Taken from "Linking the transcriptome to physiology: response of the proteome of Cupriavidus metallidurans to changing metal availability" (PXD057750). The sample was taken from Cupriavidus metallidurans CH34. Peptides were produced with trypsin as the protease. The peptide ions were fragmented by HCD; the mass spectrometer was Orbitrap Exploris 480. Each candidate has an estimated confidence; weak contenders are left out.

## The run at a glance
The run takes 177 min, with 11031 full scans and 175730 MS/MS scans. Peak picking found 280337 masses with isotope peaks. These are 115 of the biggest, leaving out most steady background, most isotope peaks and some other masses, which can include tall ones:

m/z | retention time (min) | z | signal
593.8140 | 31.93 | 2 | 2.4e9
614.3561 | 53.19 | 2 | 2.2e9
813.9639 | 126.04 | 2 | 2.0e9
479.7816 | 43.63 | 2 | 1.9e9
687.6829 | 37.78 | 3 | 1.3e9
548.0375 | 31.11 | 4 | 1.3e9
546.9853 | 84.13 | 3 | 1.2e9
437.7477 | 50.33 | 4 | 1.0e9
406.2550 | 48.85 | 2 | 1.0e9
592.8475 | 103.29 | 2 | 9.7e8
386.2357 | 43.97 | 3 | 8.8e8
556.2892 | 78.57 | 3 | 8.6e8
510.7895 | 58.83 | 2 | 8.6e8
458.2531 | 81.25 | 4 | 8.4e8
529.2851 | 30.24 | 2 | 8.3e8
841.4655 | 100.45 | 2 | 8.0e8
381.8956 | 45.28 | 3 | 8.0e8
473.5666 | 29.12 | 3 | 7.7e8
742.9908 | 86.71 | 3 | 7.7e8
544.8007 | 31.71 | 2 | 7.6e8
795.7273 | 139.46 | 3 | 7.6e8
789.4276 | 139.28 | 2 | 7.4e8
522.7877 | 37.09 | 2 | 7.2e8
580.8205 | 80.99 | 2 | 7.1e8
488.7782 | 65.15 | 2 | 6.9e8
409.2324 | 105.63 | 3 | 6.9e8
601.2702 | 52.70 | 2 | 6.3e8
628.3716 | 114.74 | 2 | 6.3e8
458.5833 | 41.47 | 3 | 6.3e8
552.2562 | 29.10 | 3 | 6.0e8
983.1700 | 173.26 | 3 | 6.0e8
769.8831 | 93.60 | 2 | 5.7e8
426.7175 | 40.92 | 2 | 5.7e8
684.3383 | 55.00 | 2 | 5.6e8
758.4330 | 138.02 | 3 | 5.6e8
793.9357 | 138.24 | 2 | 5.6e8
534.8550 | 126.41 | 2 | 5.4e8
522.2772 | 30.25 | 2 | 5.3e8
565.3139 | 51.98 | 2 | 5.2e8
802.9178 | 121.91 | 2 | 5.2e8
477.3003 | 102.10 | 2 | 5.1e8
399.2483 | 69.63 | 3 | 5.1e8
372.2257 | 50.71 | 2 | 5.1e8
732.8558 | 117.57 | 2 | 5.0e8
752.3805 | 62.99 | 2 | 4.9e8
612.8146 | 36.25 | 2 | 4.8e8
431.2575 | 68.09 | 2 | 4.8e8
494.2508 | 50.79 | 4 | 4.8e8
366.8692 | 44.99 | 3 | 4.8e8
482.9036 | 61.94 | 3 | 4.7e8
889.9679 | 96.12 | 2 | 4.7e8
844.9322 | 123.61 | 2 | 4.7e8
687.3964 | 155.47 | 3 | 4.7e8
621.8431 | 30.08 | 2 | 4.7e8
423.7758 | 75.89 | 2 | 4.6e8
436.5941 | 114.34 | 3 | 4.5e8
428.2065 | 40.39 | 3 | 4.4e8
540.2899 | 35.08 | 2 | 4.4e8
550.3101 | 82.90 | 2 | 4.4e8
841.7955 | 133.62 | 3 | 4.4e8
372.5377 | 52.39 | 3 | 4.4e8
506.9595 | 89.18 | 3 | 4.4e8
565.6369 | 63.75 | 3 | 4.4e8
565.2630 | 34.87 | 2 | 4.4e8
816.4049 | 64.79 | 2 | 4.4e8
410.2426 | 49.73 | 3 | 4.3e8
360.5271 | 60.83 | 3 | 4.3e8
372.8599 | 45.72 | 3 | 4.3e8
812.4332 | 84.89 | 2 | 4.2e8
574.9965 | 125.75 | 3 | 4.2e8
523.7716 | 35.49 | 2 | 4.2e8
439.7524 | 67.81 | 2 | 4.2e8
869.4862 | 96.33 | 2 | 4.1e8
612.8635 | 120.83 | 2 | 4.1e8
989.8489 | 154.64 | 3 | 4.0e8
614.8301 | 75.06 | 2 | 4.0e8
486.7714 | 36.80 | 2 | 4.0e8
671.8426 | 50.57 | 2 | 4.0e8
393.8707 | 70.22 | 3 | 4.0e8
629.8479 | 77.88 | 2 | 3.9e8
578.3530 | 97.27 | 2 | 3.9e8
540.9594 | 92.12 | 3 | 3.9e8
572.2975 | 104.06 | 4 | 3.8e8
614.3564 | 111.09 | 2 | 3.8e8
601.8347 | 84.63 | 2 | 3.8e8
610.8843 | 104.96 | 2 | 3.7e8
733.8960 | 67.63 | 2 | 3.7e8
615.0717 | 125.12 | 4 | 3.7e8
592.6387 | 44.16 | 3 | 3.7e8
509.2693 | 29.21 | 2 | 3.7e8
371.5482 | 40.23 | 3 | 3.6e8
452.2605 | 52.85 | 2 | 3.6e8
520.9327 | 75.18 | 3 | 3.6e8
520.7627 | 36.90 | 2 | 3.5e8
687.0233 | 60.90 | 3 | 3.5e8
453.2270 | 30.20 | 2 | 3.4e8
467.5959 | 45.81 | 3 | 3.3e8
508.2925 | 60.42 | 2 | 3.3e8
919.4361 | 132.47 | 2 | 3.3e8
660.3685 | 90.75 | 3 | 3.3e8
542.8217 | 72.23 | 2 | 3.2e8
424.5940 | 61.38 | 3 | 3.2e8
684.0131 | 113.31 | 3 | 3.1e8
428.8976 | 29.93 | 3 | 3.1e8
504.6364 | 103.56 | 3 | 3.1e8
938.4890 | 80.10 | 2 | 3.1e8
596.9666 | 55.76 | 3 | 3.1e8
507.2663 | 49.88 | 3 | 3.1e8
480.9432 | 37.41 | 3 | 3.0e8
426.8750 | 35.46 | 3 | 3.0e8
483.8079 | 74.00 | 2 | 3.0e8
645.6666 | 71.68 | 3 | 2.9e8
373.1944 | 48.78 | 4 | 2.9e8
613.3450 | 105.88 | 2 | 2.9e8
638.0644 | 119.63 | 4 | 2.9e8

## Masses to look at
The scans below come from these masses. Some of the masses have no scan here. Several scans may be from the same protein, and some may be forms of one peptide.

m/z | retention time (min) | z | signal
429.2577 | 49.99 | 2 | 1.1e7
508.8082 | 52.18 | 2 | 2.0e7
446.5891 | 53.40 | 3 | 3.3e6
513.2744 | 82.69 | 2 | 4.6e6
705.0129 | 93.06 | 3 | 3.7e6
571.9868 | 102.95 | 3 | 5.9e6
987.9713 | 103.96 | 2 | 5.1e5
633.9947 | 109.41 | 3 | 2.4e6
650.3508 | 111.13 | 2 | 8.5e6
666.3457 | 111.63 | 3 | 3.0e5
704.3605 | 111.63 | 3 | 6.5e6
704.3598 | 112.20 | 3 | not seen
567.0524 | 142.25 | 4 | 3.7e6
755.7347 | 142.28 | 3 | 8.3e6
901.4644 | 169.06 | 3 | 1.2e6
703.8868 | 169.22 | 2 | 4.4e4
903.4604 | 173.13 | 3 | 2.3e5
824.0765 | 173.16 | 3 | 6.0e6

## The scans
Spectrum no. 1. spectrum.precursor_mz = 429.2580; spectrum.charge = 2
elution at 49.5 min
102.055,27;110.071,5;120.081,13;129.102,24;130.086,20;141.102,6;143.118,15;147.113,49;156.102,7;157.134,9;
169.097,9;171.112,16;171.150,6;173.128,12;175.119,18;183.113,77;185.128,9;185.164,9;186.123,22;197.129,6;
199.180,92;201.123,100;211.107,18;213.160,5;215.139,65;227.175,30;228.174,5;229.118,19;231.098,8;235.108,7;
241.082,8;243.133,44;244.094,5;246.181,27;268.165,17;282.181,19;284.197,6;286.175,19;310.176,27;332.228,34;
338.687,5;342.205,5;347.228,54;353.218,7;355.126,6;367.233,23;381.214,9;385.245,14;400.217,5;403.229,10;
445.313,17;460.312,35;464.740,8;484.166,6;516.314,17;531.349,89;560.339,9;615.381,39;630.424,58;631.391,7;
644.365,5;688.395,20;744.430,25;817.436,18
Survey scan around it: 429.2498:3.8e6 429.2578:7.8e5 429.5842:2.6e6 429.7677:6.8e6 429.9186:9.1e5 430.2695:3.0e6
Peak assignments:
* 175.12 = y1 +R
* 403.23 = y3 +VE
* 516.31 = y4 +L
* 615.38 = y5 +V
* 744.43 = y6 +E
* 243.13 = b2 +IE
* 342.21 = b3 +V
* 215.14 = a2
* 102.06 = E immonium
Suggested sequence: IEVLVER (prob. 95%)

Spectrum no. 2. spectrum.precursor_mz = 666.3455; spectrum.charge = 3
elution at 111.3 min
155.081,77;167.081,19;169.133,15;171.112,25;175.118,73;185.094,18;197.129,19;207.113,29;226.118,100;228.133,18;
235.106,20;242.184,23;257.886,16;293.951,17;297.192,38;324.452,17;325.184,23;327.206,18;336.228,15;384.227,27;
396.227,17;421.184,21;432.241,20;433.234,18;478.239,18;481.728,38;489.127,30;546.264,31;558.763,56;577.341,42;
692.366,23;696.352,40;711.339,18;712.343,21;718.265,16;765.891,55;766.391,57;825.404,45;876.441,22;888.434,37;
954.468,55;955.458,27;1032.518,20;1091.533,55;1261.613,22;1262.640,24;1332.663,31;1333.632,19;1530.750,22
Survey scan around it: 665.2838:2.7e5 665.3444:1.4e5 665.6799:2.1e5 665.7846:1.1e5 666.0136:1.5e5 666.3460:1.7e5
Peak assignments:
* 175.12 = y1 +R
* 577.34 = y5
* 692.37 = y6 +D
* 954.47 = y8 +FD
* 1091.53 = y9 +H
* 546.26 = y9^2
* 1261.61 = y11 +GL
* 1332.66 = y12 +A
* 1530.75 = y14 +PT
* 765.89 = y14^2
* 155.08 = b2 +PG
* 226.12 = b3 +A
* 325.18 = b4 +V
* 396.23 = b5 +A
* 876.44 = b18^2
* 297.19 = a4
* 171.11 = AV internal
* 228.13 = GAV internal
* 766.39 = y14^2 isotope
Suggested sequence: PGAVAAPTAGLHFDDALFAR (prob. 99%)

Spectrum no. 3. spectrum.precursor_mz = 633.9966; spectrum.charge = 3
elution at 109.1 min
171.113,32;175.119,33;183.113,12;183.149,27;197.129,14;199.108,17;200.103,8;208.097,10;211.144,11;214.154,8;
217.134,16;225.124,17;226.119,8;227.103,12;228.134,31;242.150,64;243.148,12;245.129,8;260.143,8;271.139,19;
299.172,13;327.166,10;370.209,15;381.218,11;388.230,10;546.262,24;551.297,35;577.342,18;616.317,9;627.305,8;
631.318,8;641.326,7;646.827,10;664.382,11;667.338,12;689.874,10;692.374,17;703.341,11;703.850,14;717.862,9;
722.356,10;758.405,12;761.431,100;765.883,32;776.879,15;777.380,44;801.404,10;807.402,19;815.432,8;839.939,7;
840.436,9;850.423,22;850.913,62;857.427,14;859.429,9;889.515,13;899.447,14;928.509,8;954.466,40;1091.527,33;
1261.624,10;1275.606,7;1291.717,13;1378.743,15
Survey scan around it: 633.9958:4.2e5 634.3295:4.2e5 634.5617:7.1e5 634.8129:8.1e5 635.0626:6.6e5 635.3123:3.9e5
Compared with scan 2, the neutral mass is about 97.05 Da lighter. Recurring here: scan 2's y1, y5, y6, y8, y9, y9^2, y11 and y14^2. Moved by the same mass: that scan's b4 to 228.13 (b3 here), b5 to 299.17 (b4 here).
Peak assignments:
* 175.12 = y1 +R
* 577.34 = y5
* 692.37 = y6 +D
* 807.40 = y7 +D
* 954.47 = y8 +F
* 1091.53 = y9 +H
* 546.26 = y9^2
* 1261.62 = y11 +GL
* 631.32 = y11^2
* 765.88 = y14^2 +PTA
* 801.40 = y15^2 +A
* 228.13 = b3 +GAV
* 299.17 = b4 +A
* 370.21 = b5 +A
* 928.51 = b11-H2O
* 242.15 = AVA internal
* 327.17 = PTAG internal
Suggested sequence: GAVAAPTAGLHFDDALFAR (prob. 99%)

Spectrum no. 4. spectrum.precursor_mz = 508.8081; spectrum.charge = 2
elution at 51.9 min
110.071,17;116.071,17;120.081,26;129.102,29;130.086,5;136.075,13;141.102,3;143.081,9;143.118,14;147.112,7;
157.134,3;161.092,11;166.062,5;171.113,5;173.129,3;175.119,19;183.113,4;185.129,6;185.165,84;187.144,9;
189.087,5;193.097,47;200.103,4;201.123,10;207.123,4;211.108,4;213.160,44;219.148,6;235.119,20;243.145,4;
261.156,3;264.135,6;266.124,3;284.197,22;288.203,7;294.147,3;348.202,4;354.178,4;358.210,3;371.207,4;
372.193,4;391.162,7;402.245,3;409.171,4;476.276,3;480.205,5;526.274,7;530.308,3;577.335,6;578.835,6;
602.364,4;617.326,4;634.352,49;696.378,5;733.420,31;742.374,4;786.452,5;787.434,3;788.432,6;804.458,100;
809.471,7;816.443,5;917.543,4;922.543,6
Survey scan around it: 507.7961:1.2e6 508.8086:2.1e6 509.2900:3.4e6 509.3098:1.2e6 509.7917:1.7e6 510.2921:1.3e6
Peak assignments:
* 175.12 = y1 +R
* 288.20 = y2 +L
* 577.34 = y5 +TTS
* 634.35 = y6 +G
* 733.42 = y7 +V
* 804.46 = y8 +A
* 917.54 = y9 +I
* 213.16 = b2 +VI
* 284.20 = b3 +A
* 358.21 = y3-NH3
* 617.33 = y6-NH3
* 786.45 = y8-H2O
* 787.43 = y8-NH3
* 185.17 = a2
* 143.12 = AV-CO internal
* 157.13 = IA-CO internal
* 161.09 = TS-CO internal
* 171.11 = AV internal
* 173.13 = SL-CO internal
* 183.11 = SL-H2O internal
* 185.13 = IA internal
* 189.09 = TS internal
* 201.12 = SL internal
Suggested sequence: VIAVGTTSLR (prob. 99%)

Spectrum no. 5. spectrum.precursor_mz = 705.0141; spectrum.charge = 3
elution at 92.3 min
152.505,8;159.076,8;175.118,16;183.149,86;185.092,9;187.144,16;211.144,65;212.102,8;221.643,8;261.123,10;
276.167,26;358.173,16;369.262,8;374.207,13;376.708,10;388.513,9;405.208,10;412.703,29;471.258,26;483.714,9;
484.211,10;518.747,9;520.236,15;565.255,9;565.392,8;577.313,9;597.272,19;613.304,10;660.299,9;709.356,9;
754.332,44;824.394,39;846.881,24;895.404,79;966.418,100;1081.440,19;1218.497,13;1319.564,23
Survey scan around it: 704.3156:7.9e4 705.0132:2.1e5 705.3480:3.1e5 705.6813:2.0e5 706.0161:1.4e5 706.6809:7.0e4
Peak assignments:
* 175.12 = y1 +R
* 276.17 = y2 +T
* 405.21 = y3 +E
* 520.24 = y4 +D
* 754.33 = y6 +AY
* 966.42 = y8 +PD
* 483.71 = y8^2
* 1081.44 = y9 +D
* 1218.50 = y10 +H
* 1319.56 = y11 +T
* 846.88 = y14^2 +PYI
* 895.40 = y15^2 +P
* 597.27 = y15^3
* 211.14 = b2 +LP
* 183.15 = a2
* 261.12 = PY internal
* 358.17 = PPY internal
* 374.21 = PYI internal
* 471.26 = LPPY internal
* 484.21 = y8^2 isotope
Suggested sequence: LPLPPYITHDPDAYDETR (prob. 99%)

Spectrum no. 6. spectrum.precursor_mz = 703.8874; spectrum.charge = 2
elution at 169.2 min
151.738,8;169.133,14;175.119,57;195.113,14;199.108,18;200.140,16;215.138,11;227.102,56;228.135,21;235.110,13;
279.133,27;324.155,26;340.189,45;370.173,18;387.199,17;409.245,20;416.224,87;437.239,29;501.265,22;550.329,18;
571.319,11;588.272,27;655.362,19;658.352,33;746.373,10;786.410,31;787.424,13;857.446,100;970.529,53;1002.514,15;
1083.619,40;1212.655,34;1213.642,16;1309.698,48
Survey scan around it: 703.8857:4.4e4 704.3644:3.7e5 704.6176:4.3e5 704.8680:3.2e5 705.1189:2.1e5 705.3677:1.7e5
Peak assignments:
* 175.12 = y1 +R
* 387.20 = y3 +PD
* 571.32 = y5 +AL
* 658.35 = y6 +S
* 786.41 = y7 +Q
* 857.45 = y8 +A
* 970.53 = y9 +I
* 1083.62 = y10 +L
* 1212.66 = y11 +E
* 1309.70 = y12 +P
* 655.36 = y12^2
* 195.11 = b2 +PP
* 324.16 = b3 +E
* 437.24 = b4 +L
* 550.33 = b5 +I
* 370.17 = y3-NH3
* 409.25 = a4
* 199.11 = PE-CO internal
* 227.10 = PE internal
* 340.19 = PEL internal
Suggested sequence: PPELIAQSALPDR (prob. 99%)

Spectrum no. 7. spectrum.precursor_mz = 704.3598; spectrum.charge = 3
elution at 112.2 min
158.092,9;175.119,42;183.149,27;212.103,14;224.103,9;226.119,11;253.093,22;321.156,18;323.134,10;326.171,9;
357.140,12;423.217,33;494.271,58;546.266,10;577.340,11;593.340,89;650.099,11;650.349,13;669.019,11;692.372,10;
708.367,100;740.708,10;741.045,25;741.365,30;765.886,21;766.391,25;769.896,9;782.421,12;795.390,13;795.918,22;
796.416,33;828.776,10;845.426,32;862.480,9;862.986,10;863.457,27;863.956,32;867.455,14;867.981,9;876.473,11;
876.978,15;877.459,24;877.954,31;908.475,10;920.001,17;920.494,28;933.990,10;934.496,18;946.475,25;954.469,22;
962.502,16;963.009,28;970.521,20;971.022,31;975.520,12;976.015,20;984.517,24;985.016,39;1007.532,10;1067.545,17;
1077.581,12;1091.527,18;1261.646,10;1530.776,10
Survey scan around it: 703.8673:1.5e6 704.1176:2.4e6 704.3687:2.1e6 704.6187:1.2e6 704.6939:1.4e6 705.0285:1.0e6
Compared with scan 2, this peptide measures about 114.04 Da heavier. The peaks in common include that scan's y1, y5, y6, y8, y9, y9^2, y14 and y14^2.
Peak assignments:
* 175.12 = y1 +R
* 577.34 = y5
* 692.37 = y6 +D
* 954.47 = y8 +FD
* 1091.53 = y9 +H
* 546.27 = y9^2
* 1261.65 = y11 +GL
* 1530.78 = y14 +PTA
* 765.89 = y14^2
* 212.10 = b2 +NP
* 158.09 = y1-NH3
* 877.46 = y17-H2O^2
* 877.95 = y17-NH3^2
* 323.13 = b4-NH3
* 226.12 = PGA internal
* 766.39 = y14^2 isotope
Suggested sequence: NPGAVAAPTAGLHFDDALFAR (prob. 90%)

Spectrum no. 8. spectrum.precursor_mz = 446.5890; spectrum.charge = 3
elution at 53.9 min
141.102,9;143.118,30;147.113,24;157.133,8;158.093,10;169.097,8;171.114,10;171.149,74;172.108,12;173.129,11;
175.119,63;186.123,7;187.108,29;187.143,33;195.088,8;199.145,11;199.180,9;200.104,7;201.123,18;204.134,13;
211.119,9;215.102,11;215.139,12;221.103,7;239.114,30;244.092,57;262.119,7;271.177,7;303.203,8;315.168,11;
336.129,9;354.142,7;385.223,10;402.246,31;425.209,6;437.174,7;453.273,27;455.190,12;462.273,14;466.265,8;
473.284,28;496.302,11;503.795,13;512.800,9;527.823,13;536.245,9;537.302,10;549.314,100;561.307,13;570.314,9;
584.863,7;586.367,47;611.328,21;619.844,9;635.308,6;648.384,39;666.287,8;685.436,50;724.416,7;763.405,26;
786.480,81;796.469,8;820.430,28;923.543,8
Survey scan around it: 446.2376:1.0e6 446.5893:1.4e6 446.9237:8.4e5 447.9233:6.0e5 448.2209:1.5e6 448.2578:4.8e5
Peak assignments:
* 175.12 = y1 +R
* 402.25 = y3 +QV
* 473.28 = y4 +A
* 586.37 = y5 +L
* 685.44 = y6 +V
* 786.48 = y7 +T
* 923.54 = y8 +H
* 462.27 = y8^2
* 512.80 = y9^2 +T
* 570.31 = y10^2 +D
* 619.84 = y11^2 +V
* 199.15 = b2 +VV
* 158.09 = y1-NH3
* 385.22 = y3-NH3
* 453.27 = y8-H2O^2
* 503.80 = y9-H2O^2
* 561.31 = y10-H2O^2
* 611.33 = y11-NH3^2
* 635.31 = b6-H2O
* 171.15 = a2
* 172.11 = AQ-CO internal
* 173.13 = TV-CO internal
* 187.11 = VD-CO internal
* 200.10 = AQ internal
* 201.12 = TV internal
* 211.12 = TH-CO internal
* 215.10 = VD internal
* 221.10 = TH-H2O internal
* 239.11 = TH internal
* 336.13 = DTH-H2O internal
* 354.14 = DTH internal
* 455.19 = DTHT internal
Suggested sequence: VVDTHTVLAQVR (prob. 99%)

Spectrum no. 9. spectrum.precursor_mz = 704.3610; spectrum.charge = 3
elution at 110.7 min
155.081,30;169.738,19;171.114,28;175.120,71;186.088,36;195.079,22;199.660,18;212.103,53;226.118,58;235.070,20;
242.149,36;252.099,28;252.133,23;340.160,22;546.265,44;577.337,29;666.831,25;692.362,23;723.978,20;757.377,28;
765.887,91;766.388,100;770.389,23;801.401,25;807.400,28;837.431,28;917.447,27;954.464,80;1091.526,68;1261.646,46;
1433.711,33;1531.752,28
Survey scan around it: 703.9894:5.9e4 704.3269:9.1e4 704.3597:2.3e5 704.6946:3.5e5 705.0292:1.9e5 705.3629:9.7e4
The same precursor as scan 7, but 2 min earlier. Shared peaks include scan 7's y1, y5, y6, y8, y9, y9^2, y11 and y14^2.
Peak assignments:
* 175.12 = y1 +R
* 577.34 = y5
* 692.36 = y6 +D
* 807.40 = y7 +D
* 954.46 = y8 +F
* 1091.53 = y9 +H
* 546.27 = y9^2
* 1261.65 = y11 +GL
* 666.83 = y12^2 +A
* 1433.71 = y13 +T
* 765.89 = y14^2 +P
* 801.40 = y15^2 +A
* 212.10 = b2 +NP
* 340.16 = b4 +GA
* 757.38 = y14-NH3^2
* 195.08 = b2-NH3
* 252.10 = b3-NH3
* 155.08 = PG internal
* 171.11 = AV internal
* 226.12 = PGA internal
* 242.15 = AVA internal
* 766.39 = y14^2 isotope
Suggested sequence: NPGAVAAPTAGLHFDDALFAR (prob. 99%)

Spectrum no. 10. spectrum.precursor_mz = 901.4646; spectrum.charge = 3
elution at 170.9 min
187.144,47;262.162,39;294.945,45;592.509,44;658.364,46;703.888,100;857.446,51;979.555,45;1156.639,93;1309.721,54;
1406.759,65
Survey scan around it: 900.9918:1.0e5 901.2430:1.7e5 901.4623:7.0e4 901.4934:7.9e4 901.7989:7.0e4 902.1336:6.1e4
Relative to scan 6, this peptide measures about 1295.61 Da heavier. Shared peaks include scan 6's y6, y8 and y12.
Peak assignments:
* 658.36 = y6
* 857.45 = y8 +AQ
* 1309.72 = y12
* 1406.76 = y13 +P
* 703.89 = y13^2
Suggested sequence: M(ox)LTLSDFDFPLPPELIAQSALPDR (prob. 60%)

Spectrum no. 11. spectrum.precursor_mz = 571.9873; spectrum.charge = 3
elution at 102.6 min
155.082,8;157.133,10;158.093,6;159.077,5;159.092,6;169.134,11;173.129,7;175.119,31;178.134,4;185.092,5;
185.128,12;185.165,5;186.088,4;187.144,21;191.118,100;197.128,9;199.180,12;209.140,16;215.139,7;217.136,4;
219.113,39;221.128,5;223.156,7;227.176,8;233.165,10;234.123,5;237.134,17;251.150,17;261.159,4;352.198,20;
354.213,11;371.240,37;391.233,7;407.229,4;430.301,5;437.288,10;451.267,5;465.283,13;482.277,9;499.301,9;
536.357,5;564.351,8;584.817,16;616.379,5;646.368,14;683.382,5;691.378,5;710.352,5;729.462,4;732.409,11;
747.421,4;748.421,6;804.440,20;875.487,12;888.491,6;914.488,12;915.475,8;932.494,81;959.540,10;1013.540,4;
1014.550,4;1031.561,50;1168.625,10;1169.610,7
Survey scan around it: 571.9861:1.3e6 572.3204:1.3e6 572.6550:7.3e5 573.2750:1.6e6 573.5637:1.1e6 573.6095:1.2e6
Peak assignments:
* 175.12 = y1 +R
* 371.24 = y3 +PV
* 499.30 = y4 +Q
* 646.37 = y5 +F
* 747.42 = y6 +T
* 804.44 = y7 +G
* 875.49 = y8 +A
* 932.49 = y9 +G
* 1031.56 = y10 +V
* 1168.63 = y11 +H
* 584.82 = y11^2
* 748.42 = y14^2 +LTL
* 219.11 = b2 +AF
* 683.38 = b6
* 158.09 = y1-NH3
* 354.21 = y3-NH3
* 482.28 = y4-NH3
* 914.49 = y9-H2O
* 915.48 = y9-NH3
* 1013.54 = y10-H2O
* 1014.55 = y10-NH3
* 191.12 = a2
* 159.08 = GT internal
* 169.13 = PV-CO internal
* 186.09 = GAG internal
* 187.14 = LT-CO internal
* 197.13 = PV internal
* 209.14 = HV-CO internal
* 215.14 = LT internal
* 223.16 = LH-CO internal
* 233.17 = FL-CO internal
* 237.13 = HV internal
* 251.15 = LH internal
* 261.16 = FL internal
* 352.20 = TLH internal
* 451.27 = TLHV internal
* 465.28 = LTLH internal
Suggested sequence: AFLTLHVGAGTFQPVR (prob. 99%)

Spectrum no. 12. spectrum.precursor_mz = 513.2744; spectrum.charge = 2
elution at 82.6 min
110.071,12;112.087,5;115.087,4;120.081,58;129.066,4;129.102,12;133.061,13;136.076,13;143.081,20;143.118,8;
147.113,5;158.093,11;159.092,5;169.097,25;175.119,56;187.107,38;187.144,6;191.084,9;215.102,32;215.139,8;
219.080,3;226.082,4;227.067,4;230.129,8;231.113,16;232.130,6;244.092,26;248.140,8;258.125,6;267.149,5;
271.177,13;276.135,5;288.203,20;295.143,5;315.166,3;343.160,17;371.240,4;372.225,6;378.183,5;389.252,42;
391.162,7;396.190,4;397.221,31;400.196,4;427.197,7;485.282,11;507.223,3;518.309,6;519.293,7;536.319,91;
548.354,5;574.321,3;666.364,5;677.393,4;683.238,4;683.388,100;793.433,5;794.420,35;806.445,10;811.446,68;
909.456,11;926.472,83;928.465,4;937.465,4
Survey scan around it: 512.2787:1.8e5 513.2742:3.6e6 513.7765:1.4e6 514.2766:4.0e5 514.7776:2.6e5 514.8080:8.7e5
Peak assignments:
* 175.12 = y1 +R
* 288.20 = y2 +L
* 389.25 = y3 +T
* 536.32 = y4 +F
* 683.39 = y5 +F
* 811.45 = y6 +Q
* 926.47 = y7 +D
* 215.10 = b2 +VD
* 343.16 = b3 +Q
* 158.09 = y1-NH3
* 271.18 = y2-NH3
* 371.24 = y3-H2O
* 372.23 = y3-NH3
* 518.31 = y4-H2O
* 519.29 = y4-NH3
* 666.36 = y5-NH3
* 793.43 = y6-H2O
* 794.42 = y6-NH3
* 397.22 = y6-H2O^2
* 187.11 = a2
* 315.17 = a3
* 187.14 = TL-CO internal
* 215.14 = TL internal
* 244.09 = DQ internal
* 248.14 = QF-CO internal
* 267.15 = FF-CO internal
* 276.14 = QF internal
* 295.14 = FF internal
* 378.18 = FFT-H2O internal
* 391.16 = DQF internal
* 396.19 = FFT internal
* 112.09 = R-NH3 immonium
* 120.08 = F immonium
Suggested sequence: VDQFFTLR (prob. 99%)

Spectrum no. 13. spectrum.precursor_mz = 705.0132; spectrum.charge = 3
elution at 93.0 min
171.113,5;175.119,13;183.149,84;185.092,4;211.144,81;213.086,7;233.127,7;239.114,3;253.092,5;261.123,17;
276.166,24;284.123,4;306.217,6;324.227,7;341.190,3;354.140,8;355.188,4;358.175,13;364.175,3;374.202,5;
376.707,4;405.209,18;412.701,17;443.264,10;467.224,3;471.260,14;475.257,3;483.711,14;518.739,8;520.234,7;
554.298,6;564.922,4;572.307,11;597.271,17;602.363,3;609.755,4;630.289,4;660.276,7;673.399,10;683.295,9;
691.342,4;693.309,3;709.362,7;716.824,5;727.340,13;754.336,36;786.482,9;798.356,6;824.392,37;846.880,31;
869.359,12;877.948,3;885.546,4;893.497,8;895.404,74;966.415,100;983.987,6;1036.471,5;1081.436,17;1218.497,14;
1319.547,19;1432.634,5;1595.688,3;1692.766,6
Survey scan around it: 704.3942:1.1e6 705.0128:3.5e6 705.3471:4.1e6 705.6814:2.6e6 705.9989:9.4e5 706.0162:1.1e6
The same precursor as scan 5. Recurring here: scan 5's y8, y8^2, y9, y10, y11, y14^2, y15^2 and y15^3.
Peak assignments:
* 175.12 = y1 +R
* 276.17 = y2 +T
* 405.21 = y3 +E
* 520.23 = y4 +D
* 683.30 = y5 +Y
* 754.34 = y6 +A
* 869.36 = y7 +D
* 966.42 = y8 +P
* 483.71 = y8^2
* 1081.44 = y9 +D
* 1218.50 = y10 +H
* 609.76 = y10^2
* 1319.55 = y11 +T
* 660.28 = y11^2
* 1432.63 = y12 +I
* 716.82 = y12^2
* 1595.69 = y13 +Y
* 798.36 = y13^2
* 1692.77 = y14 +P
* 846.88 = y14^2
* 895.40 = y15^2 +P
* 597.27 = y15^3
* 211.14 = b2 +LP
* 324.23 = b3 +L
* 306.22 = b3-H2O
* 183.15 = a2
* 185.09 = DP-CO internal
* 213.09 = DP internal
* 233.13 = PY-CO internal
* 239.11 = TH internal
* 253.09 = HD internal
* 261.12 = PY internal
* 284.12 = PDA internal
* 354.14 = THD internal
* 358.18 = PPY internal
* 467.22 = ITHD internal
* 471.26 = LPPY internal
* 475.26 = PYIT internal
* 572.31 = PPYIT internal
* 709.36 = PPYITH internal
* 727.34 = PYITHD internal
Suggested sequence: LPLPPYITHDPDAYDETR (prob. 99%)

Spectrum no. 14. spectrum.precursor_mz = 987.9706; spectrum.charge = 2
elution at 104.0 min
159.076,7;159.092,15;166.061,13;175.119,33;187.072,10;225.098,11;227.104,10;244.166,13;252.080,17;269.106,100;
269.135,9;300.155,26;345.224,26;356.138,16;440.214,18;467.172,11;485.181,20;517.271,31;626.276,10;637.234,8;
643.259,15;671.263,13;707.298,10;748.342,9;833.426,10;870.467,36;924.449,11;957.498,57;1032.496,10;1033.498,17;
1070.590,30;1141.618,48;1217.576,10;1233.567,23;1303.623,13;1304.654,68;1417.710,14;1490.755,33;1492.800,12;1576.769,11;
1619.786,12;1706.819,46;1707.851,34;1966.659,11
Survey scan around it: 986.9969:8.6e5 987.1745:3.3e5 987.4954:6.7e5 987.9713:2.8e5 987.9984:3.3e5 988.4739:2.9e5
Peak assignments:
* 175.12 = y1 +R
* 345.22 = y3 +AV
* 870.47 = y8
* 957.50 = y9 +S
* 1070.59 = y10 +I
* 1141.62 = y11 +A
* 1490.76 = y13 +WY
* 269.11 = b2 +MH
* 356.14 = b3 +S
* 485.18 = b4 +E
* 671.26 = b5 +W
* 467.17 = b4-H2O
* 159.08 = AD-CO internal
* 187.07 = AD internal
* 225.10 = HS internal
* 227.10 = PE internal
* 300.16 = LAD internal
* 159.09 = W immonium
Suggested sequence: MHSEWYAISPELADAVR (prob. 99%)

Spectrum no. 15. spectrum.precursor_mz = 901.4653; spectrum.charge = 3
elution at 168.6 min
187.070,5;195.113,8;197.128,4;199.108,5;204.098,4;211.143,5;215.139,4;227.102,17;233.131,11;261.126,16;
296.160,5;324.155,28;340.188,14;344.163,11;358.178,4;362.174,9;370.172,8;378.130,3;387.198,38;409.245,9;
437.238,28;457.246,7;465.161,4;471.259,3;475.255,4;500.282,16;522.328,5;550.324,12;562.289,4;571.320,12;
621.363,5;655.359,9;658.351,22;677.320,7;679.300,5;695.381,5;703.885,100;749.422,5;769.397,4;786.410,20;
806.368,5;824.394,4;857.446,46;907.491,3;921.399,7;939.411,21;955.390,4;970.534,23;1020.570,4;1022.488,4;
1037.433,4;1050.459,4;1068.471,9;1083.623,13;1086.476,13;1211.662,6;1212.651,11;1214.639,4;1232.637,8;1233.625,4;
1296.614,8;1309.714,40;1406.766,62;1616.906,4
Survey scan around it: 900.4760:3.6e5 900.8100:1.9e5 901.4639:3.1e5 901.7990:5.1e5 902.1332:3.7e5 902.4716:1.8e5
Relative to scan 6, this peptide measures about 1295.61 Da heavier. The peaks in common include that scan's y6, y7, y8, y9, y10, y11, y12 and y12^2.
Peak assignments:
* 387.20 = y3 +PDR
* 500.28 = y4 +L
* 571.32 = y5 +A
* 658.35 = y6 +S
* 786.41 = y7 +Q
* 857.45 = y8 +A
* 970.53 = y9 +I
* 1083.62 = y10 +L
* 1212.65 = y11 +E
* 1309.71 = y12 +P
* 655.36 = y12^2
* 1406.77 = y13 +P
* 703.89 = y13^2
* 1616.91 = y15 +PL
* 261.13 = b2 +M(ox)L
* 362.17 = b3 +T
* 475.26 = b4 +L
* 562.29 = b5 +S
* 677.32 = b6 +D
* 824.39 = b7 +F
* 939.41 = b8 +D
* 1086.48 = b9 +F
* 1296.61 = b11 +PL
* 370.17 = y3-NH3
* 695.38 = y13-NH3^2
* 197.13 = b2-CH4SO
* 344.16 = b3-H2O
* 457.25 = b4-H2O
* 806.37 = b7-H2O
* 921.40 = b8-H2O
* 1022.49 = b9-CH4SO
* 1068.47 = b9-H2O
* 233.13 = a2
* 195.11 = PP internal
* 199.11 = PE-CO internal
* 211.14 = PL internal
* 215.14 = LT internal
* 227.10 = PE internal
* 324.16 = PPE internal
* 340.19 = PEL internal
* 378.13 = DFD internal
* 437.24 = LPPE internal
* 465.16 = SDFD internal
* 550.32 = PPELI internal
* 621.36 = PPELIA internal
Suggested sequence: M(ox)LTLSDFDFPLPPELIAQSALPDR (prob. 99%)

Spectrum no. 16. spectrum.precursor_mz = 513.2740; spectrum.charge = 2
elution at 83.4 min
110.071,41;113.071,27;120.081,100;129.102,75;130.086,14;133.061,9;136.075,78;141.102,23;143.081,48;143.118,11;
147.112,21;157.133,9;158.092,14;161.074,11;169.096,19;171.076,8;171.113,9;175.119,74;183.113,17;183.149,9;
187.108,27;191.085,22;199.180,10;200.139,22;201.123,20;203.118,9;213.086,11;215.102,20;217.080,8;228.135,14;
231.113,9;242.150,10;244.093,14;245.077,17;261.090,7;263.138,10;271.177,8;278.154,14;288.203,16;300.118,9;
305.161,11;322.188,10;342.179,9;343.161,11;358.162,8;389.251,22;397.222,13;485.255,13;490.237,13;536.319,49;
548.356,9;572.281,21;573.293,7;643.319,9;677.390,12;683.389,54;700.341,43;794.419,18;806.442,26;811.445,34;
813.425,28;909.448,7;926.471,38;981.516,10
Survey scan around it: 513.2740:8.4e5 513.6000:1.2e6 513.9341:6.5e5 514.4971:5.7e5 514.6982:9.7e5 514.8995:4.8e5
The same precursor as scan 12. Recurring here: scan 12's b3, y1, y2, y3, y4, y5, y6 and y7.
Peak assignments:
* 175.12 = y1 +R
* 288.20 = y2 +L
* 389.25 = y3 +T
* 536.32 = y4 +F
* 683.39 = y5 +F
* 811.45 = y6 +Q
* 926.47 = y7 +D
* 215.10 = b2 +VD
* 343.16 = b3 +Q
* 158.09 = y1-NH3
* 271.18 = y2-NH3
* 794.42 = y6-NH3
* 397.22 = y6-H2O^2
* 909.45 = y7-NH3
* 187.11 = a2
* 120.08 = F immonium
Suggested sequence: VDQFFTLR (prob. 99%)

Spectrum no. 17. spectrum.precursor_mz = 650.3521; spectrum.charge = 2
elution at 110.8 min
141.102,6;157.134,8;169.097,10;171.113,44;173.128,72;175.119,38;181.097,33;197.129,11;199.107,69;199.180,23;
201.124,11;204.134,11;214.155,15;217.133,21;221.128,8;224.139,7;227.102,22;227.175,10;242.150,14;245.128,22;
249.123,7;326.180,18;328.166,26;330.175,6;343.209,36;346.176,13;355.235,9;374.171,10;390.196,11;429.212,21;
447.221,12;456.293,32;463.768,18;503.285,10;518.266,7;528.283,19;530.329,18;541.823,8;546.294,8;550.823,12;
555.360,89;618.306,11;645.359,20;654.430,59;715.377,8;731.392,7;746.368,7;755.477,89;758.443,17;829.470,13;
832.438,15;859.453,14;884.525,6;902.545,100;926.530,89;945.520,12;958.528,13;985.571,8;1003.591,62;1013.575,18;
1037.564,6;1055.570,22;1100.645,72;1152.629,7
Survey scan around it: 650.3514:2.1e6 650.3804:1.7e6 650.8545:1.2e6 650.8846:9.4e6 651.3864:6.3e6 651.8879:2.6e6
Peak assignments:
* 175.12 = y1 +R
* 530.33 = y4 +LIE
* 645.36 = y5 +D
* 758.44 = y6 +L
* 829.47 = y7 +A
* 926.53 = y8 +P
* 463.77 = y8^2
* 1055.57 = y9 +E
* 528.28 = y9^2
* 1152.63 = y10 +P
* 245.13 = b2 +FP
* 374.17 = b3 +E
* 1037.56 = y9-H2O
* 217.13 = a2
* 346.18 = a3
Suggested sequence: FPEPALDLIER (prob. 99%)

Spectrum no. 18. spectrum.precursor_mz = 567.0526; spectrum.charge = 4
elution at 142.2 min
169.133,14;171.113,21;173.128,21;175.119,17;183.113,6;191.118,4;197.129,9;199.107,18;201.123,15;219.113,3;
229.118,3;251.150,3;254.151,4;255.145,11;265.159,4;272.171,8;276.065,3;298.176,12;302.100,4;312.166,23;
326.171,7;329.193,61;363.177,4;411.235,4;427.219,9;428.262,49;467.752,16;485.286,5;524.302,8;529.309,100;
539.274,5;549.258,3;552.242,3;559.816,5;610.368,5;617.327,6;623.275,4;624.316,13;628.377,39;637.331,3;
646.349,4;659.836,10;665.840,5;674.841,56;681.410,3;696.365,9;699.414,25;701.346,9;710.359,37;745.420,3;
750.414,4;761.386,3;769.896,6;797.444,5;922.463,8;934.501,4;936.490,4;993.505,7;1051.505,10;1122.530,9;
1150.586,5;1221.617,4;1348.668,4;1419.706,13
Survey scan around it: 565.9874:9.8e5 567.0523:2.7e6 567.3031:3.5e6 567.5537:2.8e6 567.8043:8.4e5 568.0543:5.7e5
Peak assignments:
* 175.12 = y1 +R
* 272.17 = y2 +P
* 329.19 = y3 +G
* 428.26 = y4 +V
* 529.31 = y5 +T
* 265.16 = y5^2
* 628.38 = y6 +V
* 699.41 = y7 +A
* 199.11 = b2 +TP
* 298.18 = b3 +V
* 427.22 = b4 +E
* 797.44 = b8
* 934.50 = b9 +H
* 467.75 = b9^2
* 559.82 = b11^2 +LA
* 617.33 = b12^2 +D
* 1348.67 = b13 +D
* 674.84 = b13^2
* 1419.71 = b14 +A
* 710.36 = b14^2
* 255.15 = y2-NH3
* 312.17 = y3-NH3
* 411.24 = y4-NH3
* 610.37 = y6-H2O
* 681.41 = y7-H2O
* 665.84 = b13-H2O^2
* 171.11 = a2
* 169.13 = PV-CO internal
* 173.13 = SL-CO internal
* 183.11 = SL-H2O internal
* 191.12 = AF-CO internal
* 197.13 = PV internal
* 201.12 = SL internal
* 219.11 = AF internal
* 229.12 = VE internal
* 251.15 = LH internal
* 254.15 = VGP internal
* 302.10 = ADD internal
* 326.17 = PVE internal
Suggested sequence: TPVEGSLLHLADDAFAVTVGPR (prob. 99%)

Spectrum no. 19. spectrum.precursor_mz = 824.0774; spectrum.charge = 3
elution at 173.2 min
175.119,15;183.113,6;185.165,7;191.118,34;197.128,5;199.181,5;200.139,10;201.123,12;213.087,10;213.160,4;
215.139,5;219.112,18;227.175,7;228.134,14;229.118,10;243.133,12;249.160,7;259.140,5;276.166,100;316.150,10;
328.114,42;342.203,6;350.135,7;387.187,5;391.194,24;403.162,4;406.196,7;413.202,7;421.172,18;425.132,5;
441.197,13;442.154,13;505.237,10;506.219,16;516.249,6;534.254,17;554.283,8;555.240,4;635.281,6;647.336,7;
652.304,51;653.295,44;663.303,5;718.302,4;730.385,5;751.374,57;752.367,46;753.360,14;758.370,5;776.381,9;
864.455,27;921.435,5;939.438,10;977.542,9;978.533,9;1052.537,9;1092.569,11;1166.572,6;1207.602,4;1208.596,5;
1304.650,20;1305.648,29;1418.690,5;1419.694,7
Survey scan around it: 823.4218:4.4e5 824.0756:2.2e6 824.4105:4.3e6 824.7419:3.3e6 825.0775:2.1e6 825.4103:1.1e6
Peak assignments:
* 175.12 = y1 +R
* 276.17 = y2 +T
* 391.19 = y3 +D
* 505.24 = y4 +N
* 652.30 = y5 +F
* 751.37 = y6 +V
* 864.46 = y7 +L
* 977.54 = y8 +L
* 1092.57 = y9 +D
* 1207.60 = y10 +D
* 1304.65 = y11 +P
* 1418.69 = y12 +N
* 219.11 = b2 +AF
* 421.17 = b4 +SD
* 534.25 = b5 +I
* 647.34 = b6 +L
* 776.38 = b7 +E
* 939.44 = b8 +Y
* 1052.54 = b9 +L
* 1166.57 = b10 +N
* 259.14 = y2-NH3
* 635.28 = y5-NH3
* 403.16 = b4-H2O
* 516.25 = b5-H2O
* 758.37 = b7-H2O
* 921.44 = b8-H2O
* 191.12 = a2
* 185.17 = LV-CO internal
* 199.18 = IL-CO internal
* 200.14 = LN-CO internal
* 201.12 = DI-CO internal
* 213.09 = PD internal
* 213.16 = LV internal
* 215.14 = LE-CO internal
* 227.18 = IL internal
* 228.13 = LN internal
* 229.12 = DI internal
* 243.13 = LE internal
* 316.15 = SDI internal
* 328.11 = PDD internal
* 342.20 = DIL internal
* 350.14 = FSD internal
* 406.20 = LEY internal
* 441.20 = PDDL internal
* 442.15 = NPDD internal
* 554.28 = PDDLL internal
* 1208.60 = y10 isotope
* 1305.65 = y11 isotope
* 1419.69 = y12 isotope
Suggested sequence: AFSDILEYLNPDDLLVFNDTR (prob. 99%)

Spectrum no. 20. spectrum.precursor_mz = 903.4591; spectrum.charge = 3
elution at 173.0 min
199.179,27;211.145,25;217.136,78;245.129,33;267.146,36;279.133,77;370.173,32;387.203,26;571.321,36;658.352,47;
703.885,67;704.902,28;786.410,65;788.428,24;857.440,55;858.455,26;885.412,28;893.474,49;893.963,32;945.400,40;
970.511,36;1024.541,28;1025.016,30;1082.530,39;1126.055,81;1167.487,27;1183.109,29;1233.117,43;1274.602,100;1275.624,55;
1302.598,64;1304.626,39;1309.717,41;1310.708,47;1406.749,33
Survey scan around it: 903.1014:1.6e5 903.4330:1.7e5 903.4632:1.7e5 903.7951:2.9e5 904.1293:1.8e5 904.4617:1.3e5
Peak assignments:
* 387.20 = y3 +PDR
* 571.32 = y5 +AL
* 658.35 = y6 +S
* 786.41 = y7 +Q
* 857.44 = y8 +A
* 1309.72 = y12
* 1406.75 = y13 +P
* 703.89 = y13^2
* 1024.54 = y18^2
* 245.13 = b2 +ML
* 945.40 = b8
* 1302.60 = b11 +FPL
* 370.17 = y3-NH3
* 217.14 = a2
* 1274.60 = a11
* 211.15 = PL internal
Suggested sequence: MLTLSDFDFPLPPELIAQSALPDR, carrying a sodium ion in place of a proton (+21.982 Da) at an undetermined site (prob. 40%)

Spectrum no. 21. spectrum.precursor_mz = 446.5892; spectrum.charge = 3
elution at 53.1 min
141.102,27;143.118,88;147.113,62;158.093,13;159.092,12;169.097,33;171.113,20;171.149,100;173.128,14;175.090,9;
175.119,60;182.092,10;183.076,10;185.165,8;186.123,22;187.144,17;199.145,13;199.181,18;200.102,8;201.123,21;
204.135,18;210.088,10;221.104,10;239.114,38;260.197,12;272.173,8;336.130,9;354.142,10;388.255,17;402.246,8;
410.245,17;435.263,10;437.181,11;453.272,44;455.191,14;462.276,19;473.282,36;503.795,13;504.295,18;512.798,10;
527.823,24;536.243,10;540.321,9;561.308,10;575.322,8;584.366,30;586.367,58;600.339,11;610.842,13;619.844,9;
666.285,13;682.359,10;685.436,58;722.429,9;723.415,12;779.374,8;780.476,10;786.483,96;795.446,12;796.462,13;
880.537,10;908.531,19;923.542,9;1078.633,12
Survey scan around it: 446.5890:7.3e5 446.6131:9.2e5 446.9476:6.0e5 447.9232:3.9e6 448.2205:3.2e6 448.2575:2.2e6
The same precursor as scan 8. Shared peaks include that scan's y4, y5, y6, y7, y8, y8^2, y9^2 and y11^2.
Peak assignments:
* 175.12 = y1 +R
* 402.25 = y3 +QV
* 473.28 = y4 +A
* 586.37 = y5 +L
* 685.44 = y6 +V
* 786.48 = y7 +T
* 923.54 = y8 +H
* 462.28 = y8^2
* 512.80 = y9^2 +T
* 619.84 = y11^2 +VD
* 199.15 = b2 +VV
* 158.09 = y1-NH3
* 453.27 = y8-H2O^2
* 503.80 = y9-H2O^2
* 561.31 = y10-H2O^2
* 610.84 = y11-H2O^2
* 171.15 = a2
* 173.13 = TV-CO internal
* 200.10 = AQ internal
* 201.12 = TV internal
* 221.10 = TH-H2O internal
* 239.11 = TH internal
* 336.13 = DTH-H2O internal
* 354.14 = DTH internal
* 455.19 = DTHT internal
Suggested sequence: VVDTHTVLAQVR (prob. 99%)

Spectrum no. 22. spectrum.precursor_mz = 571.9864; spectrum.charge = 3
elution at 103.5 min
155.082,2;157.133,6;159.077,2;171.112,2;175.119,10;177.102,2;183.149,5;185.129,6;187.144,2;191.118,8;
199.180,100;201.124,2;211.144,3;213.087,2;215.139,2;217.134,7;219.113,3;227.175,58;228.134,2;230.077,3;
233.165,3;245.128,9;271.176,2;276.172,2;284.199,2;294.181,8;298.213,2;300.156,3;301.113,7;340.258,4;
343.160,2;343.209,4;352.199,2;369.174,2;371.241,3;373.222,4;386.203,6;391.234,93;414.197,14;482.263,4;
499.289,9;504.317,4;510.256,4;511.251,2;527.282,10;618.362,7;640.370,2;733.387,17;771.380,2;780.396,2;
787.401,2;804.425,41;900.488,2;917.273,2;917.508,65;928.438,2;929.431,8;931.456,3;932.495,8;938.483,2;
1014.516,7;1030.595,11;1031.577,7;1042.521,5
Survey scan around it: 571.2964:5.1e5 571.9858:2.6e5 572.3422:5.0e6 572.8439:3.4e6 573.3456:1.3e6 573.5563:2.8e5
The same precursor as scan 11. Shared peaks include scan 11's b2, y1, y3 and y9.
Peak assignments:
* 175.12 = y1 +R
* 371.24 = y3 +PV
* 932.50 = y9
* 219.11 = b2 +AF
* 191.12 = a2
Suggested sequence: AFLTLHVGAGTFQPVR (prob. 90%)

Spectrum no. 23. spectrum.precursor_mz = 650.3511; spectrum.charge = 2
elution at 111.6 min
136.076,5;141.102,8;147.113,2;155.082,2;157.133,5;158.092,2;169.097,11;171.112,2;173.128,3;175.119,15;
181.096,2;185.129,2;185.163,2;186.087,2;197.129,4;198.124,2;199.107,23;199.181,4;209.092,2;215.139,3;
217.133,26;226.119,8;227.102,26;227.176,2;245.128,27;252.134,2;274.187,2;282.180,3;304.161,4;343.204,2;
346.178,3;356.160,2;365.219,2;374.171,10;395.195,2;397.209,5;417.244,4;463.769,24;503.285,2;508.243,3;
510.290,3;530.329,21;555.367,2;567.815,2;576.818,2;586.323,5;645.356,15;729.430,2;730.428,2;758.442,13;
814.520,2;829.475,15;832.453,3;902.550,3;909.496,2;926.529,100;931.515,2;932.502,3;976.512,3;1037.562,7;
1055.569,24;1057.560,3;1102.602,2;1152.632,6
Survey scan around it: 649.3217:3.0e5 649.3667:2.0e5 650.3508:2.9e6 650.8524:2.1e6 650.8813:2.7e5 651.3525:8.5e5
The same precursor as scan 17. Shared peaks include that scan's y4, y5, y6, y7, y8, y8^2, y9 and y10.
Peak assignments:
* 175.12 = y1 +R
* 304.16 = y2 +E
* 417.24 = y3 +I
* 530.33 = y4 +L
* 645.36 = y5 +D
* 758.44 = y6 +L
* 829.48 = y7 +A
* 926.53 = y8 +P
* 463.77 = y8^2
* 1055.57 = y9 +E
* 1152.63 = y10 +P
* 576.82 = y10^2
* 245.13 = b2 +FP
* 374.17 = b3 +E
* 158.09 = y1-NH3
* 909.50 = y8-NH3
* 1037.56 = y9-H2O
* 567.82 = y10-H2O^2
* 356.16 = b3-H2O
* 217.13 = a2
* 346.18 = a3
* 141.10 = PA-CO internal
* 157.13 = AL-CO internal
* 169.10 = PA internal
* 185.13 = AL internal
* 199.11 = PE-CO internal
* 199.18 = LI-CO internal
* 209.09 = PE-H2O internal
* 227.10 = PE internal
* 227.18 = LI internal
* 282.18 = PAL internal
* 395.20 = PEPA internal
* 397.21 = PALD internal
* 510.29 = PALDL internal
Suggested sequence: FPEPALDLIER (prob. 99%)

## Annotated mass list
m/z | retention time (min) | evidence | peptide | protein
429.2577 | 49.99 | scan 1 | IEVLVER | queA
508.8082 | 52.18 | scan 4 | VIAVGTTSLR | queA
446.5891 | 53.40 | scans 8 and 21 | VVDTHTVLAQVR | queA
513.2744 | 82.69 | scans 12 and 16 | VDQFFTLR | queA
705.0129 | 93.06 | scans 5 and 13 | LPLPPYITHDPDAYDETR | queA
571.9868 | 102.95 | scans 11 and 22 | AFLTLHVGAGTFQPVR | queA
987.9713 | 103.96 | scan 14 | MHSEWYAISPELADAVR | queA
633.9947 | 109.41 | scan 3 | GAVAAPTAGLHFDDALFAR | queA
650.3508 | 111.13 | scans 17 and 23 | FPEPALDLIER | queA
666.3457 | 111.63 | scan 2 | PGAVAAPTAGLHFDDALFAR | queA
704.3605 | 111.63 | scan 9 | NPGAVAAPTAGLHFDDALFAR | queA
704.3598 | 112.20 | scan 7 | NPGAVAAPTAGLHFDDALFAR | queA
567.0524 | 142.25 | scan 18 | TPVEGSLLHLADDAFAVTVGPR | queA
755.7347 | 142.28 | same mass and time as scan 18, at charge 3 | TPVEGSLLHLADDAFAVTVGPR | queA
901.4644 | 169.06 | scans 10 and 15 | M(ox)LTLSDFDFPLPPELIAQSALPDR | queA
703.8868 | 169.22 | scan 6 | PPELIAQSALPDR | queA
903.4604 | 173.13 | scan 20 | MLTLSDFDFPLPPELIAQSALPDR with a sodium ion in place of a proton (+21.982 Da); the site is not settled (only a guess) | queA, if the peptide is right
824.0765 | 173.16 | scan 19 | AFSDILEYLNPDDLLVFNDTR | queA

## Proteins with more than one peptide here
- Scans 1, 2, 3, 4, 5, 6, 7, 8, 9, 11, 12, 13, 14, 15, 16, 17, 18, 19, 21, 22 and 23: 15 peptides of S-adenosylmethionine:tRNA ribosyltransferase-isomerase (queA, Q1LJ60). These scans cover residues 1-24, 50-70, 86-104, 108-148, 152-169, 177-197, 206-221, 230-246 and 255-264 of its 353 residues. Scans 10 and 20 may belong here too.